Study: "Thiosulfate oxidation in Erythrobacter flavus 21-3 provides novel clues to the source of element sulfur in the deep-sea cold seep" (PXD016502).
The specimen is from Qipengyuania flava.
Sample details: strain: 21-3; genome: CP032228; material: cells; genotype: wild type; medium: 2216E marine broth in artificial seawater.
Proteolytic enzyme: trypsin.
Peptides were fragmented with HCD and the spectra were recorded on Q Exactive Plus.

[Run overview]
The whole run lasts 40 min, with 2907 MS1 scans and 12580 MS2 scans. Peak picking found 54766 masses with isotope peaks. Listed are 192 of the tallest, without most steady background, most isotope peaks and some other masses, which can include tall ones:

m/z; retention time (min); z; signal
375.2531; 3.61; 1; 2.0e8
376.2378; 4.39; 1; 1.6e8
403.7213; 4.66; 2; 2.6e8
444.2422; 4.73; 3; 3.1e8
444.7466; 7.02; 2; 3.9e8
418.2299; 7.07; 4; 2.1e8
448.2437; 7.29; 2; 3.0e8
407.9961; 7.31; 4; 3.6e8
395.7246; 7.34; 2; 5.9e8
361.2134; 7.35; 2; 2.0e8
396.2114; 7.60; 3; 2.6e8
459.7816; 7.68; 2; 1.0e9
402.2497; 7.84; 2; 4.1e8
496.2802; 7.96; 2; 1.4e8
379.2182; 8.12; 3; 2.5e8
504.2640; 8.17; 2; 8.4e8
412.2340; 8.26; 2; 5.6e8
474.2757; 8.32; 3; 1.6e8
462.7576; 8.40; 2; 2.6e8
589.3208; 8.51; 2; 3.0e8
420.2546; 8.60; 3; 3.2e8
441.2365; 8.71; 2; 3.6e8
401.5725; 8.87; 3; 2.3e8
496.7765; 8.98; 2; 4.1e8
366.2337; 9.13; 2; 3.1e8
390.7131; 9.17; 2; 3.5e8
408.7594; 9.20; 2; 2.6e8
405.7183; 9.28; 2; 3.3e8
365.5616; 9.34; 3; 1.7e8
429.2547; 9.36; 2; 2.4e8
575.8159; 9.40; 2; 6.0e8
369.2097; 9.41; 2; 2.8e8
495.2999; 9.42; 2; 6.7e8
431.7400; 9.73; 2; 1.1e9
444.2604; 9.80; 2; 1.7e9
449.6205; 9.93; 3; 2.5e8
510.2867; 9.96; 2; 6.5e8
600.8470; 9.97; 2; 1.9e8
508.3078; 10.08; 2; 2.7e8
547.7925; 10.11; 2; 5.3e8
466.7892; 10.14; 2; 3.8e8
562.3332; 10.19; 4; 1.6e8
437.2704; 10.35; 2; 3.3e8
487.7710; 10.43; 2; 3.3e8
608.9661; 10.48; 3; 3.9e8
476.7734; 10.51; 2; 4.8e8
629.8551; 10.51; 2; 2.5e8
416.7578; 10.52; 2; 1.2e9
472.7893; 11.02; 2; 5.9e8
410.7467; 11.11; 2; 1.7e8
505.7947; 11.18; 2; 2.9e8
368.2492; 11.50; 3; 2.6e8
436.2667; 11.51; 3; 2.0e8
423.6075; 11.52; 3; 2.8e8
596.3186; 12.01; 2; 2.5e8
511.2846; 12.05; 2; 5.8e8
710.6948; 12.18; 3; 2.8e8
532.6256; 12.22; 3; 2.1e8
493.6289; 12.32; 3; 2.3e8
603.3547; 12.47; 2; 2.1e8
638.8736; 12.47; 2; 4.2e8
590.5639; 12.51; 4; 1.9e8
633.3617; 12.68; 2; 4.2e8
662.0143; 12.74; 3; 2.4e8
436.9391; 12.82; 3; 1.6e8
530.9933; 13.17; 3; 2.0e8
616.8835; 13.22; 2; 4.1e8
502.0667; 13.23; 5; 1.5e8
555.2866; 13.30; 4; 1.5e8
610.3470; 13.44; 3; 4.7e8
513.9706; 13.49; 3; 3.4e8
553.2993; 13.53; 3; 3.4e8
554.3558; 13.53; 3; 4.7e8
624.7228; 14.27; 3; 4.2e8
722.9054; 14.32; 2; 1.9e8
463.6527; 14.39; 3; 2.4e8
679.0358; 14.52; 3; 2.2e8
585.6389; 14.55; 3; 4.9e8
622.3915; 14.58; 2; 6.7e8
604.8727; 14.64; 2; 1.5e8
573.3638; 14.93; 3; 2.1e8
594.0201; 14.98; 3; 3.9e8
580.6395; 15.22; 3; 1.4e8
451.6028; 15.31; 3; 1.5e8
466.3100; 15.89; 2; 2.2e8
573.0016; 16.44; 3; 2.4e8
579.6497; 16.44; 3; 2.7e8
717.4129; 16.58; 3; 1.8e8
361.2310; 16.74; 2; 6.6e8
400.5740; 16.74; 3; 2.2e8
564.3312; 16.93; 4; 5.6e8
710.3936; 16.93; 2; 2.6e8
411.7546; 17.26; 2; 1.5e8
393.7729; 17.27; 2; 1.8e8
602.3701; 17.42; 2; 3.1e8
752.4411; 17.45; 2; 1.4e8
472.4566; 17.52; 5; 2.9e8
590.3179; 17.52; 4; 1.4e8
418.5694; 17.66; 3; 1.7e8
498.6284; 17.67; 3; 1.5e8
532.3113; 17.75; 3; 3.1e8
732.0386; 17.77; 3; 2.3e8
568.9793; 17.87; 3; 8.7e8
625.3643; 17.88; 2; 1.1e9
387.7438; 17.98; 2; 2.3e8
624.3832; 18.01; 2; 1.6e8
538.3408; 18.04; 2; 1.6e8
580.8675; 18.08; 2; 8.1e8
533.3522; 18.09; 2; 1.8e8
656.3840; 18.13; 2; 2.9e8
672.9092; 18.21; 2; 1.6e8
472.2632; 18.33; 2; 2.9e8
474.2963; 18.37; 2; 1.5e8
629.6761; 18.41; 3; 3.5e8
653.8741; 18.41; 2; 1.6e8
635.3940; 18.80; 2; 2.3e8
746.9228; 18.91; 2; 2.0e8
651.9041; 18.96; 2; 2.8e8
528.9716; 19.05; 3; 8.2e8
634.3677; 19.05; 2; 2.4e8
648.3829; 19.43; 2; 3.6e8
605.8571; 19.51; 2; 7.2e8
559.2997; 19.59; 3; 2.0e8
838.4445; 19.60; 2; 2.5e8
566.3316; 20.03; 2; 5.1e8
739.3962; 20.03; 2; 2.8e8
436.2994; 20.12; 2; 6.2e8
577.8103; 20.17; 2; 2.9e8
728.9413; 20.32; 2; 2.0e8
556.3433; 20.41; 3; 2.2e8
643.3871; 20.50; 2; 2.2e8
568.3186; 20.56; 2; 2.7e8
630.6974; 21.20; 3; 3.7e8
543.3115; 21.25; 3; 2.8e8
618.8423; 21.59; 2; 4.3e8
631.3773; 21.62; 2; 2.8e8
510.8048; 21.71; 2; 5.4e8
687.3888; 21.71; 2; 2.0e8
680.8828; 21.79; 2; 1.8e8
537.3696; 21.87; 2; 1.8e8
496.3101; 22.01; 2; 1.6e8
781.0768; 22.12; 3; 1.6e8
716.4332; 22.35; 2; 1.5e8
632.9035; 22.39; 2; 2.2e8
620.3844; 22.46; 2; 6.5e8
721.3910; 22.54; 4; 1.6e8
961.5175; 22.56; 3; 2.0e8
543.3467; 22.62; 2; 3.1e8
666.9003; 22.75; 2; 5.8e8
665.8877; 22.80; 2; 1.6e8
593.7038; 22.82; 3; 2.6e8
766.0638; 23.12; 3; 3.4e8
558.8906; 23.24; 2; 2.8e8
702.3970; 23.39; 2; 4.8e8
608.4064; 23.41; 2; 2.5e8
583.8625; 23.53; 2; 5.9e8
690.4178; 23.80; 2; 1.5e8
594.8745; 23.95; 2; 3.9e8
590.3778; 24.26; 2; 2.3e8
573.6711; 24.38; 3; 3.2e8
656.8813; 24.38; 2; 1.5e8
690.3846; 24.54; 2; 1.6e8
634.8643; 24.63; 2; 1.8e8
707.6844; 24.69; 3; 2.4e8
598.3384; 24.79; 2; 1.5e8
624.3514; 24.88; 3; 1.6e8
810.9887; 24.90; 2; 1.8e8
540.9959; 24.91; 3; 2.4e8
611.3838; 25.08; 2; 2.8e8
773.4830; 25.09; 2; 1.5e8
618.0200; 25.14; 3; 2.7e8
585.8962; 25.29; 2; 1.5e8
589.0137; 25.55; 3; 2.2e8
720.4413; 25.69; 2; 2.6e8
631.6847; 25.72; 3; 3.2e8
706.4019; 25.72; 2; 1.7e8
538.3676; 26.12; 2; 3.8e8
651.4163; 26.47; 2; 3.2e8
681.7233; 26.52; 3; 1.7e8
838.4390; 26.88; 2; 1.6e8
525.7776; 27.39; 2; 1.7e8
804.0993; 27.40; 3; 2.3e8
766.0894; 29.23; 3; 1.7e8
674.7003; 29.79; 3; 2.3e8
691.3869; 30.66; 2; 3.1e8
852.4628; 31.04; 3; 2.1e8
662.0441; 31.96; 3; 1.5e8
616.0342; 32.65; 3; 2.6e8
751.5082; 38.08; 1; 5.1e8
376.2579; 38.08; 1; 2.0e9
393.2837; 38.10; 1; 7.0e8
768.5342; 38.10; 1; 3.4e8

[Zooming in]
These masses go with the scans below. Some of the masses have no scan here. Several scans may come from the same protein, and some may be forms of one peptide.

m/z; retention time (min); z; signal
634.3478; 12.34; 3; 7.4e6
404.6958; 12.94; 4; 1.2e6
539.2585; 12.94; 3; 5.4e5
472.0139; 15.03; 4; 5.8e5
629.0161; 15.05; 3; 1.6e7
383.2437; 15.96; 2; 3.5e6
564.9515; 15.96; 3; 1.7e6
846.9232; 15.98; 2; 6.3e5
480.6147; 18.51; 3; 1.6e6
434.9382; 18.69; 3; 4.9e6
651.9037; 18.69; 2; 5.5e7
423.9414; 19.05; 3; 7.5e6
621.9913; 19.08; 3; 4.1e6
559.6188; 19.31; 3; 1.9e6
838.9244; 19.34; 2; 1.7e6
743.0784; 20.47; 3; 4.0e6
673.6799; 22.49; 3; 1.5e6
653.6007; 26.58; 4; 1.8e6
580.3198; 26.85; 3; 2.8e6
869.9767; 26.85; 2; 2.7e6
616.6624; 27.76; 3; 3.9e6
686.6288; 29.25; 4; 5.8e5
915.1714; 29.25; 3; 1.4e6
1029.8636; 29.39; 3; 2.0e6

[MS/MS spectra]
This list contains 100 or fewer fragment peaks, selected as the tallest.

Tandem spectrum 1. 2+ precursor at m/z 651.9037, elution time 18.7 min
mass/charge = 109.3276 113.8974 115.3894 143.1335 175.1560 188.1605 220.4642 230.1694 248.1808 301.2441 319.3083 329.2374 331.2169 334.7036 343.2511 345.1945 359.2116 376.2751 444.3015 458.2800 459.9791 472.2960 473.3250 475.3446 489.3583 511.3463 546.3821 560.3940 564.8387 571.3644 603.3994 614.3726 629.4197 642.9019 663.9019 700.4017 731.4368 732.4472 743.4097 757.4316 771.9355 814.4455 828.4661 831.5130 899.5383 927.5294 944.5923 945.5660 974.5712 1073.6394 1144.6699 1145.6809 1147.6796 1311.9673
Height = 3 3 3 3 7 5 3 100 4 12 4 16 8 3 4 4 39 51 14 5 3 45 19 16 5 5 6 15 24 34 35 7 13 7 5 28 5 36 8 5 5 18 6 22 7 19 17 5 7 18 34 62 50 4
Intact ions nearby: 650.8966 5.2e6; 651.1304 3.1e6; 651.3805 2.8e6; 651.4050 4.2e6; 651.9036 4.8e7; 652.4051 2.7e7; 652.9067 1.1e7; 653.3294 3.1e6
Peak identities:
376.2751 y(1) +K(+229.16)
489.3583 y(2) +L
546.3821 y(3) +G
603.3994 y(4) +G
732.4472 y(5) +E
831.5130 y(6) +V
944.5923 y(7) +L
359.2116 b(1) +(+229.16)-E
472.2960 b(2) +L
571.3644 b(3) +V
700.4017 b(4) +E
757.4316 b(5) +G
814.4455 b(6) +G
927.5294 b(7) +L
331.2169 a(1)
444.3015 a(2)
899.5383 a(7)
642.9019 parent-H2O^2
230.1694 cleaved tag
Ranking: {"(+229.16)-ELVEGGLK(+229.16)": "high, 99%"}
Protein: ATP-dependent zinc metalloprotease FtsH (ftsH, A0A3T1CFV6, Qipengyuania flava)

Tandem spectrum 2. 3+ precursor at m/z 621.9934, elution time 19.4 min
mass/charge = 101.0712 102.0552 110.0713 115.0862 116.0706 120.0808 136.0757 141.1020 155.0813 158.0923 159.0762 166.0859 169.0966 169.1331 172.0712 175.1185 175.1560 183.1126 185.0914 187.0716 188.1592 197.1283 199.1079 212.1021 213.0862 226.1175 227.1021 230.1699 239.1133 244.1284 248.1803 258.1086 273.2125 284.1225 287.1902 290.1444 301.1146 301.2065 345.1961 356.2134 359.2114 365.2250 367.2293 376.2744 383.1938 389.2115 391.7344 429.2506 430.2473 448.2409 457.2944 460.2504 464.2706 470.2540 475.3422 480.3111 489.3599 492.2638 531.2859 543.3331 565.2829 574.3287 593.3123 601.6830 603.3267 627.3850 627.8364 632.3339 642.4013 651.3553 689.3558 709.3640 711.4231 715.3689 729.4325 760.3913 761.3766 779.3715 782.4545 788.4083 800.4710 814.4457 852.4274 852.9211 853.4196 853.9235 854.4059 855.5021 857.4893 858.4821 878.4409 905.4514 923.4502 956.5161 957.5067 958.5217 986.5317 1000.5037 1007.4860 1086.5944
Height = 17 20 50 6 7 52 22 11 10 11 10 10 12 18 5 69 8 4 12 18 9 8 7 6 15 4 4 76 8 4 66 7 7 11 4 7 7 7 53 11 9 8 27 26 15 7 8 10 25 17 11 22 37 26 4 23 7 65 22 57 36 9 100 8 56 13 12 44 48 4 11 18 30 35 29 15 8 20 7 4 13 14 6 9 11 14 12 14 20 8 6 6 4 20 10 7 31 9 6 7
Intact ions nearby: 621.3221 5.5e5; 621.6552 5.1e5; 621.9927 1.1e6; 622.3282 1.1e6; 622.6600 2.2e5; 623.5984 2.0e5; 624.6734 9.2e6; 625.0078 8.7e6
Peak identities:
175.1185 y(1) +R
290.1444 y(2) +D
389.2115 y(3) +V
460.2504 y(4) +A
531.2859 y(5) +A
632.3339 y(6) +T
779.3715 y(7) +M(+15.99)
878.4409 y(8) +V
1007.4860 y(9) +E
359.2114 b(1) +(+229.16)-E
430.2473 b(2) +A
543.3331 b(3) +L
642.4013 b(4) +V
729.4325 b(5) +S
800.4710 b(6) +A
857.4893 b(7) +G
986.5317 b(8) +E
158.0923 y(1)-NH3
715.3689 y(7)-CH4SO
1000.5037 y(10)-CH4SO
711.4231 b(5)-H2O
782.4545 b(6)-H2O
226.1175 int TAA-H2O
244.1284 int TAA
258.1086 int AGE
102.0552 immonium E
230.1699 cleaved tag
Ranking: {"(+229.16)-EALVSAGEVM(+15.99)TAAVDR": "high, 99%"}
Protein: 1-deoxy-D-xylulose 5-phosphate reductoisomerase (dxr, A0A3T1CI26, Qipengyuania flava)

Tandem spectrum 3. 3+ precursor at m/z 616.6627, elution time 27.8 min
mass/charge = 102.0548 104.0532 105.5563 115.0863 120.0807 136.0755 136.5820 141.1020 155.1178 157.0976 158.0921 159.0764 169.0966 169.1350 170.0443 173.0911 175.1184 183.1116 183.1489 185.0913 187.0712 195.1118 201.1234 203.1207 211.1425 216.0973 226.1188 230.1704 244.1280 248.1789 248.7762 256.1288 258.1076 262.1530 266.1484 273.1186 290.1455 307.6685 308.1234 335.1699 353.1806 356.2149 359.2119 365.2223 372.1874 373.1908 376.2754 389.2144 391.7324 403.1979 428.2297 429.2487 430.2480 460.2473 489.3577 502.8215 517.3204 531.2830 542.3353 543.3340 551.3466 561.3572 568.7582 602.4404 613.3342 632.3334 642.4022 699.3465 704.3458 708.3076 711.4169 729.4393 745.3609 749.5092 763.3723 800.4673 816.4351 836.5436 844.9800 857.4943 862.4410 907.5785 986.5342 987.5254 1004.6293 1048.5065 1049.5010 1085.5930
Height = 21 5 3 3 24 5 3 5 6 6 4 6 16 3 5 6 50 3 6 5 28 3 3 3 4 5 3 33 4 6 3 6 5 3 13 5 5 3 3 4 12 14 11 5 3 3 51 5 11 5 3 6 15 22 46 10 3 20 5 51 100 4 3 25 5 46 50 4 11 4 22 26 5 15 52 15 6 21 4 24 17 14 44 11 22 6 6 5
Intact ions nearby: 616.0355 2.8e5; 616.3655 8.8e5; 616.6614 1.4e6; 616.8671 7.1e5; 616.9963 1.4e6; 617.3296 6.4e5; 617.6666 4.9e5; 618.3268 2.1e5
Compared with scan 2, the neutral mass is about 15.99 Da lighter. Shared peaks include scan 2's b(7), b(8), y(1), y(2), y(3), y(4), y(5) and y(6). Shifted by that mass: scan 2's y(7) to 763.3723, y(8) to 862.4410.
Peak identities:
175.1184 y(1) +R
290.1455 y(2) +D
389.2144 y(3) +V
195.1118 y(3)^2
460.2473 y(4) +A
531.2830 y(5) +A
266.1484 y(5)^2
632.3334 y(6) +T
763.3723 y(7) +M
862.4410 y(8) +V
1048.5065 y(10) +GE
359.2119 b(1) +(+229.16)-E
430.2480 b(2) +A
543.3340 b(3) +L
642.4022 b(4) +V
729.4393 b(5) +S
800.4673 b(6) +A
857.4943 b(7) +G
986.5342 b(8) +E
1085.5930 b(9) +V
158.0921 y(1)-NH3
273.1186 y(2)-NH3
372.1874 y(3)-NH3
307.6685 y(6)-H2O^2
745.3609 y(7)-H2O
373.1908 y(7)-H2O^2
711.4169 b(5)-H2O
159.0764 int SA
173.0911 int TA
187.0712 int GE
216.0973 int SAG
226.1188 int TAA-H2O
244.1280 int TAA
258.1076 int AGE
403.1979 int VMTA
102.0548 immonium E
104.0532 immonium M
230.1704 cleaved tag
1049.5010 y(10) M+1
Ranking: {"(+229.16)-EALVSAGEVMTAAVDR": "high, 99%"}
Protein: 1-deoxy-D-xylulose 5-phosphate reductoisomerase (dxr, A0A3T1CI26, Qipengyuania flava)

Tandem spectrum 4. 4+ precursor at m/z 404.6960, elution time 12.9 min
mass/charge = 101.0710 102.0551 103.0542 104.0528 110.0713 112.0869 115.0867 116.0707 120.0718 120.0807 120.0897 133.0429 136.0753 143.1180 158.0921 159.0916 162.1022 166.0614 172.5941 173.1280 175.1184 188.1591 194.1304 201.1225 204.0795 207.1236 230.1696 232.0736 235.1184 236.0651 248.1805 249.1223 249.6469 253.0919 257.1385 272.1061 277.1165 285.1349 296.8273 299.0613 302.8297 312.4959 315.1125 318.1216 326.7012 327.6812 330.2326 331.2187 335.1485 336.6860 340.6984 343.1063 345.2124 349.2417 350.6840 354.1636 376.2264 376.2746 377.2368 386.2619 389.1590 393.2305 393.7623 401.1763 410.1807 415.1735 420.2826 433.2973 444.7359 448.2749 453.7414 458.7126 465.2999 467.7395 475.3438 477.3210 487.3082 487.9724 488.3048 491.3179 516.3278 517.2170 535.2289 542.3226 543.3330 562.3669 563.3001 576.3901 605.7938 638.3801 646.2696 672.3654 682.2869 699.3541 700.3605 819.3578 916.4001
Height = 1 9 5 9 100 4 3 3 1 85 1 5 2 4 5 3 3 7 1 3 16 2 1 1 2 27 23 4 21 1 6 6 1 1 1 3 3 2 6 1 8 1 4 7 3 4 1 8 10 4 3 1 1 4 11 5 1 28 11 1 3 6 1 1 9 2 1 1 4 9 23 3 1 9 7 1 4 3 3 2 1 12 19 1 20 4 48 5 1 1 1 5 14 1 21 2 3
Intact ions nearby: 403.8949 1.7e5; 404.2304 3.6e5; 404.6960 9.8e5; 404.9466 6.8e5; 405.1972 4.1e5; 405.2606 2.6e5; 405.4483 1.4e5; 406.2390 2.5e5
Peak identities:
175.1184 y(1) +R
335.1485 y(2) +C(+57.02)
535.2289 y(4) +EA
819.3578 y(6) +HF
410.1807 y(6)^2
916.4001 y(7) +P
458.7126 y(7)^2
377.2368 b(1) +(+229.16)-F
448.2749 b(2) +A
563.3001 b(3) +D
700.3605 b(4) +H
350.6840 b(4)^2
467.7395 b(6)^2 +PH
605.7938 b(8)^2 +FE
158.0921 y(1)-NH3
318.1216 y(2)-NH3
389.1590 y(3)-NH3
517.2170 y(4)-H2O
401.1763 y(6)-H2O^2
349.2417 a(1)
420.2826 a(2)
672.3654 a(4)
204.0795 int AC(+57.02)-CO
207.1236 int HP-CO
232.0736 int AC(+57.02)
235.1184 int HP
249.1223 int FE-CO
253.0919 int DH
257.1385 int HF-CO
277.1165 int FE
285.1349 int HF
102.0551 immonium E
110.0713 immonium H
112.0869 immonium R-NH3
120.0807 immonium F
133.0429 immonium C(cam)
230.1696 cleaved tag
Ranking: {"(+229.16)-FADHPHFEAC(+57.02)R": "high, 99%"}
Protein: Peptidase (EKJ_04360, A0A3T1CF37, Qipengyuania flava)

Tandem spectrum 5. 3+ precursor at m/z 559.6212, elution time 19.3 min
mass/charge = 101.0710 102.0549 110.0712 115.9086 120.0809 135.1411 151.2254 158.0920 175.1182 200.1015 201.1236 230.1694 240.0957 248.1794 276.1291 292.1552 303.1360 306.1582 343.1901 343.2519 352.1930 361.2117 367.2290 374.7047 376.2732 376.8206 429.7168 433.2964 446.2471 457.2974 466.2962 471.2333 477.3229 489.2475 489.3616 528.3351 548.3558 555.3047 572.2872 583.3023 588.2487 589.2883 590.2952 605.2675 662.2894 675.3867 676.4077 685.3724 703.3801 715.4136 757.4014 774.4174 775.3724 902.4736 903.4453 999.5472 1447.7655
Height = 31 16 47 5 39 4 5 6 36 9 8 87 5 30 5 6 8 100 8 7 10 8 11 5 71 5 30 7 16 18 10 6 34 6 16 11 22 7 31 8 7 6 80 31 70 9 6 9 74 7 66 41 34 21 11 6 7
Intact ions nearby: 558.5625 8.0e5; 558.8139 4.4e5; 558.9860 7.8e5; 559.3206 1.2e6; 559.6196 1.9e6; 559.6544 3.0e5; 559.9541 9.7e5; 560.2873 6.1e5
Peak identities:
175.1182 y(1) +R
306.1582 y(2) +M
605.2675 y(5) +PSD
303.1360 y(5)^2
662.2894 y(6) +G
775.3724 y(7) +L
489.2475 b(3) +(+229.16)-DGS
590.2952 b(4) +T
703.3801 b(5) +L
774.4174 b(6) +A
902.4736 b(7) +Q
158.0920 y(1)-NH3
471.2333 b(3)-H2O
572.2872 b(4)-H2O
685.3724 b(5)-H2O
675.3867 a(5)
200.1015 int AQ
101.0710 immonium Q
230.1694 cleaved tag
Ranking: {"(+229.16)-DGSTLAQLGPSDMR": "high, 99%"}
Protein: 1-deoxy-D-xylulose 5-phosphate reductoisomerase (dxr, A0A3T1CI26, Qipengyuania flava)

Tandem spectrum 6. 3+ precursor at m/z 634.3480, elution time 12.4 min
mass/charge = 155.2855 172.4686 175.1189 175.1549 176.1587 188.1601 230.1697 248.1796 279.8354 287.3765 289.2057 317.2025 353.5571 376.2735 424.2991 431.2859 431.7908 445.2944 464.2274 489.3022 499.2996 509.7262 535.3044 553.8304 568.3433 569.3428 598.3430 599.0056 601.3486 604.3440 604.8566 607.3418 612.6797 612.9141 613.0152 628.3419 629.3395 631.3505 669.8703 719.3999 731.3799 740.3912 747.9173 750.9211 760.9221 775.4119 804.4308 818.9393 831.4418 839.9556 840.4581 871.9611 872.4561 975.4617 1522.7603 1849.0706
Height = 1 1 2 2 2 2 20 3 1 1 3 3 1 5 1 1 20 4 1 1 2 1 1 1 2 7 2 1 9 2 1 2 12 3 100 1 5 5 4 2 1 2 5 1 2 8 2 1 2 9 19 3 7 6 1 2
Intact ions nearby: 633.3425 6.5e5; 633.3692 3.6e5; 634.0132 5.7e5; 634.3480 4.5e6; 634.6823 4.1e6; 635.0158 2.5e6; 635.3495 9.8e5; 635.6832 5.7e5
Peak identities:
376.2735 y(1) +K(+229.16)
431.7908 y(3)^2 +EK(+229.16)
489.3022 y(4)^2 +D
553.8304 y(5)^2 +E
604.3440 y(6)^2 +T
669.8703 y(7)^2 +M
719.3999 y(8)^2 +V
317.2025 b(1) +(+229.16)-S
975.4617 b(7)-CH4SO
289.2057 a(1)
535.3044 a(3)
613.0152 parent-CH4SO^3
628.3419 parent-H2O^3
230.1697 cleaved tag
Ranking: {"(+229.16)-SM(+15.99)VMTEDEK(+229.16)K(+229.16)": "fairly high, 90%"}
Protein: ATP-dependent zinc metalloprotease FtsH (ftsH, A0A3T1CFV6, Qipengyuania flava)

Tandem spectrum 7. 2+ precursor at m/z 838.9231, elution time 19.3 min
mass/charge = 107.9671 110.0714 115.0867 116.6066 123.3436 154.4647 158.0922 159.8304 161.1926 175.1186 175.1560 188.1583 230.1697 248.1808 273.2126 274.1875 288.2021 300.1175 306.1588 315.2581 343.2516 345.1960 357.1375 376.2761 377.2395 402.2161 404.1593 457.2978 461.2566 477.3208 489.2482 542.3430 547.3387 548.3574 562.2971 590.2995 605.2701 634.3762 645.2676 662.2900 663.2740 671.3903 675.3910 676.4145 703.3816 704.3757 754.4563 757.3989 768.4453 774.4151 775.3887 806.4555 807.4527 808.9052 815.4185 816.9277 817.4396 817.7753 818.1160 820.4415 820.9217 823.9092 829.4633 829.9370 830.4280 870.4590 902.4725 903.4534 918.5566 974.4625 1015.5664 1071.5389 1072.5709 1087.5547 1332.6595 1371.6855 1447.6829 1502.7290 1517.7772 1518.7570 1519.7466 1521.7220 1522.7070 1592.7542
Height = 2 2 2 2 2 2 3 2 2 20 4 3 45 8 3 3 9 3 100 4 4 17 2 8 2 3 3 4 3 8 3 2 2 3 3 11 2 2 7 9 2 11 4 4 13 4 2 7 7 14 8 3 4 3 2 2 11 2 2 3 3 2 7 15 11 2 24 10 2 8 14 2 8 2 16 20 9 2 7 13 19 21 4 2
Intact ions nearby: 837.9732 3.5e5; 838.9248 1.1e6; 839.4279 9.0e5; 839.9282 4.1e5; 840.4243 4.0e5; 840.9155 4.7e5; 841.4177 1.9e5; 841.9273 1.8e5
The same neutral mass as scan 5, at another charge and at about the same time. Recurring here: that scan's b(4), b(5), b(6), b(7), y(1), y(2), y(5) and y(6).
Peak identities:
175.1186 y(1) +R
306.1588 y(2) +M
605.2701 y(5) +PSD
662.2900 y(6) +G
974.4625 y(9) +AQL
1087.5547 y(10) +L
1332.6595 y(13) +GST
345.1960 b(1) +(+229.16)-D
402.2161 b(2) +G
489.2482 b(3) +S
590.2995 b(4) +T
703.3816 b(5) +L
774.4151 b(6) +A
902.4725 b(7) +Q
1015.5664 b(8) +L
1072.5709 b(9) +G
1371.6855 b(12) +PSD
1502.7290 b(13) +M
158.0922 y(1)-NH3
404.1593 y(3)-NH3
645.2676 y(6)-NH3
461.2566 a(3)
300.1175 int PSD
357.1375 int GPSD
230.1697 cleaved tag
Ranking: {"(+229.16)-DGSTLAQLGPSDMR": "high, 99%"}
Protein: 1-deoxy-D-xylulose 5-phosphate reductoisomerase (dxr, A0A3T1CI26, Qipengyuania flava)

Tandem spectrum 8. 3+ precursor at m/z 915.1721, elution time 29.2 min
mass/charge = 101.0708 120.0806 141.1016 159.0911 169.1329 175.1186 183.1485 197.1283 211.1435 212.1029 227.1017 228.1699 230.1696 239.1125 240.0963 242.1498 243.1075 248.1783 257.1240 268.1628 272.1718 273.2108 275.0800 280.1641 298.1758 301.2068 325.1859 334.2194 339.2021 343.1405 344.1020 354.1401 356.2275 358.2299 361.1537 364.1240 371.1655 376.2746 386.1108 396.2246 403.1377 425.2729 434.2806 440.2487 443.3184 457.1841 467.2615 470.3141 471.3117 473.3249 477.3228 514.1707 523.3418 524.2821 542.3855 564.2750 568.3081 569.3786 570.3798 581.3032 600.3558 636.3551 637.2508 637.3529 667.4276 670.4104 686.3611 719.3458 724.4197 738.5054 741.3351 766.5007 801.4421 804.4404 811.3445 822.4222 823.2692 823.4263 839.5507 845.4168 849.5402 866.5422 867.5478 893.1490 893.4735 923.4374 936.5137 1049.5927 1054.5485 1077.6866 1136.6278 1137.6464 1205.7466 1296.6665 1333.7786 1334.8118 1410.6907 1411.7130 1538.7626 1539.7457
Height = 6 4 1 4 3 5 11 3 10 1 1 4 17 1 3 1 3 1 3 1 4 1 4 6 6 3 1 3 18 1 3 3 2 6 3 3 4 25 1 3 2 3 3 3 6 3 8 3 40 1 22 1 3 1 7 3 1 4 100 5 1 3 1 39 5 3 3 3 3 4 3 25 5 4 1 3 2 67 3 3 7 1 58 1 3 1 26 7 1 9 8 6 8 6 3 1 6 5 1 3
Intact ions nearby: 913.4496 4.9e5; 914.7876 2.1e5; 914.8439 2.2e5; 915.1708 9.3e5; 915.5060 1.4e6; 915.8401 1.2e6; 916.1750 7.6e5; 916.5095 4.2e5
Peak identities:
376.2746 y(1) +K(+229.16)
477.3228 y(2) +T
637.3529 y(3) +C(+57.02)
823.4263 y(4) +W
936.5137 y(5) +I
1049.5927 y(6) +L
1136.6278 y(7) +S
1296.6665 y(8) +C(+57.02)
1410.6907 y(9) +N
1538.7626 y(10) +Q
301.2068 b(1) +(+229.16)-A
358.2299 b(2) +G
471.3117 b(3) +I
570.3798 b(4) +V
667.4276 b(5) +P
766.5007 b(6) +V
867.5478 b(7) +T
1077.6866 b(9) +PL
1205.7466 b(10) +Q
849.5402 b(7)-H2O
273.2108 a(1)
443.3184 a(3)
542.3855 a(4)
738.5054 a(6)
839.5507 a(7)
169.1329 int VP-CO
183.1485 int PL-CO
197.1283 int VP
211.1435 int PL
242.1498 int LQ
243.1075 int QN
257.1240 int QQ
275.0800 int NC(+57.02)
280.1641 int PVT-H2O
298.1758 int PVT
339.2021 int PLQ
343.1405 int C(+57.02)SL-H2O
361.1537 int C(+57.02)SL
371.1655 int QQN
403.1377 int QNC(+57.02)
440.2487 int TPLQ
467.2615 int PLQQ
581.3032 int PLQQN
741.3351 int PLQQNC(+57.02)
101.0708 immonium Q
159.0911 immonium W
230.1696 cleaved tag
Ranking: {"(+229.16)-AGIVPVTPLQQNC(+57.02)SLIWC(+57.02)TK(+229.16)": "high, 99%"}
Protein: Glyoxalase (EKJ_22390, A0A3T1CKA8, Qipengyuania flava)

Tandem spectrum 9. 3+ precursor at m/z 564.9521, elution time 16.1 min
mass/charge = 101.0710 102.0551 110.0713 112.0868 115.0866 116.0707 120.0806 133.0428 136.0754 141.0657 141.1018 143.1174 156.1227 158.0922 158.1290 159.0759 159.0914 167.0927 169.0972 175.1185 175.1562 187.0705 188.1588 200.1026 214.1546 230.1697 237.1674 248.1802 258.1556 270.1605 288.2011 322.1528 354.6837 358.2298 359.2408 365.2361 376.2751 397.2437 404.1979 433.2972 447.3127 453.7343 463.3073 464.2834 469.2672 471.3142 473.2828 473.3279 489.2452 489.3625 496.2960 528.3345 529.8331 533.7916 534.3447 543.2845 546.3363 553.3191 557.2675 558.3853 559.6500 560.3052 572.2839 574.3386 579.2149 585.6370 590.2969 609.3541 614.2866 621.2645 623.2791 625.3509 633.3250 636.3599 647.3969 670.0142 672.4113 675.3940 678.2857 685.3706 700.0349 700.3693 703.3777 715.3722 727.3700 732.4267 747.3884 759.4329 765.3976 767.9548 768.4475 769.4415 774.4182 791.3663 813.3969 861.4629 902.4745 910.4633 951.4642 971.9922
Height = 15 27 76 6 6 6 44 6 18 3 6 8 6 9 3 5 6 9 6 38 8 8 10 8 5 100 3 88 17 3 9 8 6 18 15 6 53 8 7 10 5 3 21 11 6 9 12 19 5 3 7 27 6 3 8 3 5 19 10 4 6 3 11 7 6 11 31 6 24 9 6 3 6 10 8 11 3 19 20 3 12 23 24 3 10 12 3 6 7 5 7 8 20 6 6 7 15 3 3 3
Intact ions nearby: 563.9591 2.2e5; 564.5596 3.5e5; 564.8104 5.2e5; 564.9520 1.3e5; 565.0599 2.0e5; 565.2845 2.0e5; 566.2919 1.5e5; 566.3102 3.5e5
Compared with scan 5, the neutral mass is about 15.99 Da heavier. Recurring here: that scan's b(3), b(4), b(5), b(6), b(7) and y(1). Shifted by that mass: scan 5's y(2) to 322.1528, y(5) to 621.2645, y(6) to 678.2857, y(7) to 791.3663.
Peak identities:
175.1185 y(1) +R
322.1528 y(2) +M(+15.99)
621.2645 y(5) +PSD
678.2857 y(6) +G
791.3663 y(7) +L
489.2452 b(3) +(+229.16)-DGS
590.2969 b(4) +T
703.3777 b(5) +L
774.4182 b(6) +A
902.4745 b(7) +Q
158.0922 y(1)-NH3
258.1556 y(2)-CH4SO
557.2675 y(5)-CH4SO
614.2866 y(6)-CH4SO
727.3700 y(7)-CH4SO
572.2839 b(4)-H2O
685.3706 b(5)-H2O
101.0710 immonium Q
112.0868 immonium R-NH3
230.1697 cleaved tag
Ranking: {"(+229.16)-DGSTLAQLGPSDM(+15.99)R": "high, 99%"}
Protein: 1-deoxy-D-xylulose 5-phosphate reductoisomerase (dxr, A0A3T1CI26, Qipengyuania flava)

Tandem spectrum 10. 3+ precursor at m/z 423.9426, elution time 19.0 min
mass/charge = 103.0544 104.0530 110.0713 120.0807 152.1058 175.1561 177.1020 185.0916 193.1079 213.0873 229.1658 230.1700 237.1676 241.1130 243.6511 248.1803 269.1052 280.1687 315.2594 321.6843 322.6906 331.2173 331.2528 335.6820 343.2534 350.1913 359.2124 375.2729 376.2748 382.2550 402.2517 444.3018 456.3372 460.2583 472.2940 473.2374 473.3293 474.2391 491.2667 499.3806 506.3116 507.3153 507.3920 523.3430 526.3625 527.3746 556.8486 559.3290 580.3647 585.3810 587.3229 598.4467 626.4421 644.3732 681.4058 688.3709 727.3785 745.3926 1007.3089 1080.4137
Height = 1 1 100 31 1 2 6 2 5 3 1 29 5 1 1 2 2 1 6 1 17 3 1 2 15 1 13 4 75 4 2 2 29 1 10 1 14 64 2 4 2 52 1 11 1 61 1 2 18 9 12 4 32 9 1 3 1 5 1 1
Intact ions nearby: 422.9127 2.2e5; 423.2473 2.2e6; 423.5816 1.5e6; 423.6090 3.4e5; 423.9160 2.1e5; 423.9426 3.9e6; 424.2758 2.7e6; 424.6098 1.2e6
Peak identities:
376.2748 y(1) +K(+229.16)
507.3153 y(2) +M
644.3732 y(3) +H
322.6906 y(3)^2
343.2534 b(1) +(+229.16)-I
456.3372 b(2) +L
527.3746 b(3) +A
626.4421 b(4) +V
382.2550 b(5)^2 +H
315.2594 a(1)
499.3806 a(3)
598.4467 a(4)
241.1130 int HM-CO
269.1052 int HM
104.0530 immonium M
110.0713 immonium H
230.1700 cleaved tag
Ranking: {"(+229.16)-ILAVHMK(+229.16)": "high, 99%"}
Protein: ATP-dependent zinc metalloprotease FtsH (ftsH, A0A3T1CFV6, Qipengyuania flava)
Another precursor seems to contribute: (+229.16)-EDITGFK(+229.16) (3+), giving b(2) 474.2391, y(2) 523.3430, y(3) 580.3647, b(3) 587.3229, b(4) 688.3709, b(5) 745.3926

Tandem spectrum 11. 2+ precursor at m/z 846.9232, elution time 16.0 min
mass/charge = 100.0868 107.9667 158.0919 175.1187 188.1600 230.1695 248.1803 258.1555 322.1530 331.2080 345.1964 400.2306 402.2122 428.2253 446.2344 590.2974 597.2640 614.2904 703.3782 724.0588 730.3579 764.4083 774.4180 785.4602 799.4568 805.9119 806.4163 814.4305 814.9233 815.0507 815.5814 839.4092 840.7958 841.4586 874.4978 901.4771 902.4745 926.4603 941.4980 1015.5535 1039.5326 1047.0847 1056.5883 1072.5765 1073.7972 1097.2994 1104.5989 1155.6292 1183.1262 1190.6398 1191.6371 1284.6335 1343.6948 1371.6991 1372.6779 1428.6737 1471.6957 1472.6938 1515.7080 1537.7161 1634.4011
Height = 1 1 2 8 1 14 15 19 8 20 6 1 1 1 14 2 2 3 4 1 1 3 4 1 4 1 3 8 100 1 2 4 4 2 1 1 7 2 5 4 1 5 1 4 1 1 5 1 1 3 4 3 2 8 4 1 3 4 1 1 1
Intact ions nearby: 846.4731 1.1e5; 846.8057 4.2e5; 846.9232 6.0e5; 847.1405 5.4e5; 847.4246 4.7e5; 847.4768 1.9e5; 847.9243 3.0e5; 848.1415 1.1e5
Same neutral mass as scan 9, in a different charge state and at about the same time. Recurring here: that scan's b(4), b(5), b(6), b(7), y(1) and y(2).
Peak identities:
175.1187 y(1) +R
322.1530 y(2) +M(+15.99)
345.1964 b(1) +(+229.16)-D
402.2122 b(2) +G
590.2974 b(4) +ST
703.3782 b(5) +L
774.4180 b(6) +A
902.4745 b(7) +Q
1015.5535 b(8) +L
1072.5765 b(9) +G
1371.6991 b(12) +PSD
158.0919 y(1)-NH3
258.1555 y(2)-CH4SO
614.2904 y(6)-CH4SO
926.4603 y(9)-CH4SO
1343.6948 a(12)
814.9233 parent-CH4SO^2
230.1695 cleaved tag
Ranking: {"(+229.16)-DGSTLAQLGPSDM(+15.99)R": "high, 99%"}
Protein: 1-deoxy-D-xylulose 5-phosphate reductoisomerase (dxr, A0A3T1CI26, Qipengyuania flava)

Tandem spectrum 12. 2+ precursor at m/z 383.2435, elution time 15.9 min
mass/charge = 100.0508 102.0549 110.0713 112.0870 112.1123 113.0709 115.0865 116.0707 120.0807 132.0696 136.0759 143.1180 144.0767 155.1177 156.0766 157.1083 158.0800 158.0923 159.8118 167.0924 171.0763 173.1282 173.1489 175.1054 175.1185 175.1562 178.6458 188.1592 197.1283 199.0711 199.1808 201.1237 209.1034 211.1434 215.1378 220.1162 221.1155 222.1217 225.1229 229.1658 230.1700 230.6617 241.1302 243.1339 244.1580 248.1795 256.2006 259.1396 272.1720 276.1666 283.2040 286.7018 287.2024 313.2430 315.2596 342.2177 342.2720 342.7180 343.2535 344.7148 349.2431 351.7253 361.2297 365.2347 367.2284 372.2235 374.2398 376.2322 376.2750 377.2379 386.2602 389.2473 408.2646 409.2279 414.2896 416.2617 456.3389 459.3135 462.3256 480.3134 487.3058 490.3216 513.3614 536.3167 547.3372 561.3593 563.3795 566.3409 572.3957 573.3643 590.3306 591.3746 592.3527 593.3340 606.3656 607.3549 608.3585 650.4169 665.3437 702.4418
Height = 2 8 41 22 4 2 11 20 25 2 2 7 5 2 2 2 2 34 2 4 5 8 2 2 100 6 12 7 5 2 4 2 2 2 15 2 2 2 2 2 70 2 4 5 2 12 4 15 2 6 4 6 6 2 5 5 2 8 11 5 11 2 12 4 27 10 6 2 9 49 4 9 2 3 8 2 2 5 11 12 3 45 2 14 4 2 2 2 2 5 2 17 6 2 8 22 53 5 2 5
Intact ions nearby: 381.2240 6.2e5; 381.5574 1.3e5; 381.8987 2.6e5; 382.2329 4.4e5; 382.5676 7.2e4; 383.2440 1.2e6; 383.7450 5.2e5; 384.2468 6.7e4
Peak identities: no assignments
Ranking: no peptide assigned

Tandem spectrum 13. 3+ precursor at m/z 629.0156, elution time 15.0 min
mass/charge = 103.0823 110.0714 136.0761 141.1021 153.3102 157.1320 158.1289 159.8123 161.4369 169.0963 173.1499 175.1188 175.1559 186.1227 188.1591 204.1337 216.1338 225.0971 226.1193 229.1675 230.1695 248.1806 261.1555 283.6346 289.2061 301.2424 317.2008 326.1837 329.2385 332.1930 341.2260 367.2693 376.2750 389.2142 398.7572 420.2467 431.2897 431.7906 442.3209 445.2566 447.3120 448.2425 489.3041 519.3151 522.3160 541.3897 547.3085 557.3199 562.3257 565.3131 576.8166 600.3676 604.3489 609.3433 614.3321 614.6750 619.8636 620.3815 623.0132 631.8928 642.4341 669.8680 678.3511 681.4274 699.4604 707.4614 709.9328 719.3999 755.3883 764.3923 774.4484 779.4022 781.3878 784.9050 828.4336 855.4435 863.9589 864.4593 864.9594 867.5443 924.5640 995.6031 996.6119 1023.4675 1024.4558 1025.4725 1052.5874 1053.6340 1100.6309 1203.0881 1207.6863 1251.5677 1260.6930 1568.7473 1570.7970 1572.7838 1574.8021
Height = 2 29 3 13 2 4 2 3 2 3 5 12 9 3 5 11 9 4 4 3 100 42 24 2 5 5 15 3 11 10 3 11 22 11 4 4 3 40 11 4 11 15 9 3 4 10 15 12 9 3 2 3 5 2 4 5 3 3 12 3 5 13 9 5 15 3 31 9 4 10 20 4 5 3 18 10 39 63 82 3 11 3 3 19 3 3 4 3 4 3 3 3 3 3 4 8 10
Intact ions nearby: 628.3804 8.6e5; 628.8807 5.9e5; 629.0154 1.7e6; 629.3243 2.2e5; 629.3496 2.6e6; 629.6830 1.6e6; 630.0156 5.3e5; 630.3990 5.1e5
Compared with scan 6, this peptide measures about 16.00 Da lighter. Shared peaks include scan 6's b(1), y(1), y(3)^2, y(4)^2, y(6)^2, y(7)^2 and y(8)^2.
Peak identities:
376.2750 y(1) +K(+229.16)
367.2693 y(2)^2 +K(+229.16)
431.7906 y(3)^2 +E
489.3041 y(4)^2 +D
1207.6863 y(6) +TE
604.3489 y(6)^2
669.8680 y(7)^2 +M
719.3999 y(8)^2 +V
317.2008 b(1) +(+229.16)-S
448.2425 b(2) +M
547.3085 b(3) +V
678.3511 b(4) +M
779.4022 b(5) +T
1023.4675 b(7) +ED
755.3883 b(9)^2 +EK(+229.16)
289.2061 a(1)
420.2467 a(2)
519.3151 a(3)
623.0132 parent-H2O^3
230.1695 cleaved tag
Ranking: {"(+229.16)-SMVMTEDEK(+229.16)K(+229.16)": "high, 99%"}
Protein: ATP-dependent zinc metalloprotease FtsH (ftsH, A0A3T1CFV6, Qipengyuania flava)

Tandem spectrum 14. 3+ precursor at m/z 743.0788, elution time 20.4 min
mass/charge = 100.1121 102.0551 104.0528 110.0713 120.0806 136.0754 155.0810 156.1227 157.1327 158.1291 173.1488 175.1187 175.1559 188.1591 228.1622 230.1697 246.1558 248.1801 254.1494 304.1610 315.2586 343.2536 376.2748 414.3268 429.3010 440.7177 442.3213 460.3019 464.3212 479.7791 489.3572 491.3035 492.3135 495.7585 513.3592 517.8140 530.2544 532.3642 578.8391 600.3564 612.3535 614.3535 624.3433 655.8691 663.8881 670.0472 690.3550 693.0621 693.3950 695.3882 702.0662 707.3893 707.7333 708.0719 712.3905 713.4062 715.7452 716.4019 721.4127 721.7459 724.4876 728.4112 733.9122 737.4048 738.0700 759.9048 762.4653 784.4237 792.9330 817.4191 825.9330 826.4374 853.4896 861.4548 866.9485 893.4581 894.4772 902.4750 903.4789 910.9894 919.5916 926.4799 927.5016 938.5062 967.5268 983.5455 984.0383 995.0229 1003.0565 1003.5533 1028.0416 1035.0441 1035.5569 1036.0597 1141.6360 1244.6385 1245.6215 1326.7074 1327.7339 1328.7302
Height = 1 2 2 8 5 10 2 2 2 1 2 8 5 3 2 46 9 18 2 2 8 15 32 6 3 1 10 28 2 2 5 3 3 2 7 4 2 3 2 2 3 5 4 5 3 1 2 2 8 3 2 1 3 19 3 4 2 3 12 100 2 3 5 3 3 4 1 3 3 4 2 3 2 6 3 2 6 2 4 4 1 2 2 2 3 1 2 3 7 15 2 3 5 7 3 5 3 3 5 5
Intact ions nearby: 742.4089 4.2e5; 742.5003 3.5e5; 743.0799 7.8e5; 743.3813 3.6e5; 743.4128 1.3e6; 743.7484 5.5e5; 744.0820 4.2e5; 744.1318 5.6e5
Peak identities:
376.2748 y(1) +K(+229.16)
491.3035 y(2) +D
246.1558 y(2)^2
919.5916 y(4) +AK(+229.16)
460.3019 y(4)^2
517.8140 y(5)^2 +D
655.8691 y(7)^2 +FE
784.4237 y(9)^2 +QE
893.4581 y(11)^2 +AM(+15.99)
343.2536 b(1) +(+229.16)-L
442.3213 b(2) +V
513.3592 b(3) +A
926.4799 b(12)^2
861.4548 y(11)-CH4SO^2
1244.6385 b(9)-CH4SO
315.2586 a(1)
414.3268 a(2)
721.7459 parent-CH4SO^3
737.4048 parent-NH3^3
102.0551 immonium E
104.0528 immonium M
120.0806 immonium F
230.1697 cleaved tag
Ranking: {"(+229.16)-LVAM(+15.99)QEFEDAK(+229.16)DK(+229.16)": "high, 99%"}
Protein: ATP-dependent zinc metalloprotease FtsH (ftsH, A0A3T1CFV6, Qipengyuania flava)

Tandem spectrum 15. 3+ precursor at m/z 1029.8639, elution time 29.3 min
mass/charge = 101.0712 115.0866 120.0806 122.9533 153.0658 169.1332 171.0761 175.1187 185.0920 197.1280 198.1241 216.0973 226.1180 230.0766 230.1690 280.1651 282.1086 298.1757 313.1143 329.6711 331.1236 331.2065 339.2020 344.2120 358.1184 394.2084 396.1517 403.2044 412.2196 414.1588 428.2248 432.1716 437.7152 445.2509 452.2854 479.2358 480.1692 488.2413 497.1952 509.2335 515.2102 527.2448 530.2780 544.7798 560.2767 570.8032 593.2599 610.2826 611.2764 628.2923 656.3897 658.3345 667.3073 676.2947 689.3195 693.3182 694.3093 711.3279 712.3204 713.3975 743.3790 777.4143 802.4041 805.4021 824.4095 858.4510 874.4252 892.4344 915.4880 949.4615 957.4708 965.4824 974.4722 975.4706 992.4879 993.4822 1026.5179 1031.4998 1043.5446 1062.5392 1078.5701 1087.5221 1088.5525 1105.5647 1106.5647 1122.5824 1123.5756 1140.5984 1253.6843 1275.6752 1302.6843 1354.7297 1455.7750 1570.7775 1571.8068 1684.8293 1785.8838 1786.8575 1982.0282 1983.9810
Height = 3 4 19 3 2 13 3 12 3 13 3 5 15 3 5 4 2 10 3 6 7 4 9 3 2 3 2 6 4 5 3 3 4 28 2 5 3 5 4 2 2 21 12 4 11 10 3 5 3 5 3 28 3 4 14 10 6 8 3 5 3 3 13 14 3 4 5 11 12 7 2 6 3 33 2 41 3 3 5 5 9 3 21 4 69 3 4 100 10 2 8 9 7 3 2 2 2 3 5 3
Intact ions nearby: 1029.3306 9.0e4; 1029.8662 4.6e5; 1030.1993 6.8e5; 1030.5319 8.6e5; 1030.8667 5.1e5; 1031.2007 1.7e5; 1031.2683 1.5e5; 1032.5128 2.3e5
Peak identities:
175.1187 y(1) +R
331.2065 y(3) +GV
445.2509 y(4) +N
560.2767 y(5) +D
689.3195 y(6) +E
802.4041 y(7) +L
915.4880 y(8) +L
1043.5446 y(9) +Q
1140.5984 y(10) +P
570.8032 y(10)^2
1253.6843 y(11) +L
1354.7297 y(12) +T
1455.7750 y(13) +T
1785.8838 y(16) +TND
1982.0282 y(18) +PV
344.2120 b(1) +(+229.16)-N
530.2780 b(3) +GE
658.3345 b(4) +Q
805.4021 b(5) +F
892.4344 b(6) +S
993.4822 b(7) +T
1106.5647 b(8) +I
1302.6843 b(10) +PV
428.2248 y(4)-NH3
1026.5179 y(9)-NH3
1122.5824 y(10)-H2O
1123.5756 y(10)-NH3
874.4252 b(6)-H2O
975.4706 b(7)-H2O
1088.5525 b(8)-H2O
965.4824 a(7)
1078.5701 a(8)
169.1332 int PV-CO
197.1280 int PV
198.1241 int PQ-CO
216.0973 int TN
226.1180 int PQ
230.0766 int ND
280.1651 int PVT-H2O
298.1757 int PVT
313.1143 int TND-H2O
331.1236 int TND
339.2020 int LPQ
412.2196 int PVTN
432.1716 int TNDT
452.2854 int LPQL
527.2448 int PVTND
628.2923 int PVTNDT
101.0712 immonium Q
120.0806 immonium F
230.1690 cleaved tag
Ranking: {"(+229.16)-NGEQFSTIPVTNDTTLPQLLEDNGVR": "high, 99%"}
Protein: ATP-dependent zinc metalloprotease FtsH (ftsH, A0A3T1CFV6, Qipengyuania flava)

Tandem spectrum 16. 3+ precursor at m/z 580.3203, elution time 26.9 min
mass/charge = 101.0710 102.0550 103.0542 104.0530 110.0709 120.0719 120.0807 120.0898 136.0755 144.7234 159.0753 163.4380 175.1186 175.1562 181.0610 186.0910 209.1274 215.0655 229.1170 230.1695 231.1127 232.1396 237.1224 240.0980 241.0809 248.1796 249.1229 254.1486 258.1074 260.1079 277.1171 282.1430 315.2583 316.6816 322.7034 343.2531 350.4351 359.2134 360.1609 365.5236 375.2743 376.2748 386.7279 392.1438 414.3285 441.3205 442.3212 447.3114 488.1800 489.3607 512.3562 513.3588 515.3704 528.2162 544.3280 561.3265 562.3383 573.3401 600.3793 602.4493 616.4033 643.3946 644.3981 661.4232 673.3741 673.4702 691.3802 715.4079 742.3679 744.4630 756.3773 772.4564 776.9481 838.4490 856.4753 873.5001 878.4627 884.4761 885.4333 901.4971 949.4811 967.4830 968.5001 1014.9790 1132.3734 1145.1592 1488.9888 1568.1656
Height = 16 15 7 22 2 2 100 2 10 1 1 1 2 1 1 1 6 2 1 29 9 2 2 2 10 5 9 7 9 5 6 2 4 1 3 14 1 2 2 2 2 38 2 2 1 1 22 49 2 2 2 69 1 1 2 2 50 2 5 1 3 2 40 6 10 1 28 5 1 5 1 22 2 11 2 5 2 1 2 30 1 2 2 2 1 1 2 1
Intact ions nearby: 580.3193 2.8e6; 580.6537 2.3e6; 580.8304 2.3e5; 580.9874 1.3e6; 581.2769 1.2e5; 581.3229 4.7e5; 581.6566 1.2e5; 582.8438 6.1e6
Relative to scan 14, this peptide measures about 488.28 Da lighter. The peaks in common include that scan's b(1), b(2), b(3) and y(1).
Peak identities:
376.2748 y(1) +K(+229.16)
447.3114 y(2) +A
562.3383 y(3) +D
691.3802 y(4) +E
838.4490 y(5) +F
967.4830 y(6) +E
343.2531 b(1) +(+229.16)-L
442.3212 b(2) +V
513.3588 b(3) +A
644.3981 b(4) +M
772.4564 b(5) +Q
901.4971 b(6) +E
544.3280 y(3)-H2O
673.3741 y(4)-H2O
949.4811 y(6)-H2O
884.4761 b(6)-NH3
315.2583 a(1)
414.3285 a(2)
616.4033 a(4)
744.4630 a(5)
873.5001 a(6)
240.0980 int QE-H2O
249.1229 int EF-CO
258.1074 int QE
260.1079 int MQ
277.1171 int EF
392.1438 int FED
101.0710 immonium Q
102.0550 immonium E
104.0530 immonium M
120.0807 immonium F
230.1695 cleaved tag
Ranking: {"(+229.16)-LVAMQEFEDAK(+229.16)": "high, 99%"}
Protein: ATP-dependent zinc metalloprotease FtsH (ftsH, A0A3T1CFV6, Qipengyuania flava)

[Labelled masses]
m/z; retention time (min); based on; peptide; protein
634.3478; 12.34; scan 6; (+229.16)-SM(+15.99)VMTEDEK(+229.16)K(+229.16); ftsH
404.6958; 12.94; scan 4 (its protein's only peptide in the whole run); (+229.16)-FADHPHFEAC(+57.02)R; Peptidase (A0A3T1CF37) (rests on one peptide)
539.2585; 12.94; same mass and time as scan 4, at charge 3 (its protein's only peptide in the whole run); (+229.16)-FADHPHFEAC(+57.02)R; Peptidase (A0A3T1CF37) (rests on one peptide)
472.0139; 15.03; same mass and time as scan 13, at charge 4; (+229.16)-SMVMTEDEK(+229.16)K(+229.16); ftsH
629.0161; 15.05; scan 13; (+229.16)-SMVMTEDEK(+229.16)K(+229.16); ftsH
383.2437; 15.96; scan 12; unassigned; -
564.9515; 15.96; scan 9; (+229.16)-DGSTLAQLGPSDM(+15.99)R; dxr
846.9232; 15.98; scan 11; (+229.16)-DGSTLAQLGPSDM(+15.99)R; dxr
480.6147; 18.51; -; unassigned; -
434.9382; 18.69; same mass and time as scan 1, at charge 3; (+229.16)-ELVEGGLK(+229.16); ftsH
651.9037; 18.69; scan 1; (+229.16)-ELVEGGLK(+229.16); ftsH
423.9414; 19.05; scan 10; (+229.16)-ILAVHMK(+229.16); ftsH
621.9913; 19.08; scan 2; (+229.16)-EALVSAGEVM(+15.99)TAAVDR; dxr
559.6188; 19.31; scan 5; (+229.16)-DGSTLAQLGPSDMR; dxr
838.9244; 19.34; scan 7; (+229.16)-DGSTLAQLGPSDMR; dxr
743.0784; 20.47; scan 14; (+229.16)-LVAM(+15.99)QEFEDAK(+229.16)DK(+229.16); ftsH
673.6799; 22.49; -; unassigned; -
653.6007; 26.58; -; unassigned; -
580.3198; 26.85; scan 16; (+229.16)-LVAMQEFEDAK(+229.16); ftsH
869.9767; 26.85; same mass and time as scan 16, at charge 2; (+229.16)-LVAMQEFEDAK(+229.16); ftsH
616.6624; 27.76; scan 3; (+229.16)-EALVSAGEVMTAAVDR; dxr
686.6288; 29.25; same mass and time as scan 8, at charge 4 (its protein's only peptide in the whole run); (+229.16)-AGIVPVTPLQQNC(+57.02)SLIWC(+57.02)TK(+229.16); Glyoxalase (A0A3T1CKA8) (rests on one peptide)
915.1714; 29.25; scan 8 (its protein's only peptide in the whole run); (+229.16)-AGIVPVTPLQQNC(+57.02)SLIWC(+57.02)TK(+229.16); Glyoxalase (A0A3T1CKA8) (rests on one peptide)
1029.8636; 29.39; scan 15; (+229.16)-NGEQFSTIPVTNDTTLPQLLEDNGVR; ftsH

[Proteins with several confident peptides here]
- Scans 1, 6, 10, 13, 14, 15 and 16: 6 peptides of ATP-dependent zinc metalloprotease FtsH (ftsH, A0A3T1CFV6, Qipengyuania flava). These scans cover residues 80-105, 349-355, 398-410, 419-428 and 569-576 of its 652 residues.
- Scans 2, 3, 5, 7, 9 and 11: 2 peptides of 1-deoxy-D-xylulose 5-phosphate reductoisomerase (dxr, A0A3T1CI26, Qipengyuania flava). These scans cover residues 124-139 and 250-263 of its 383 residues.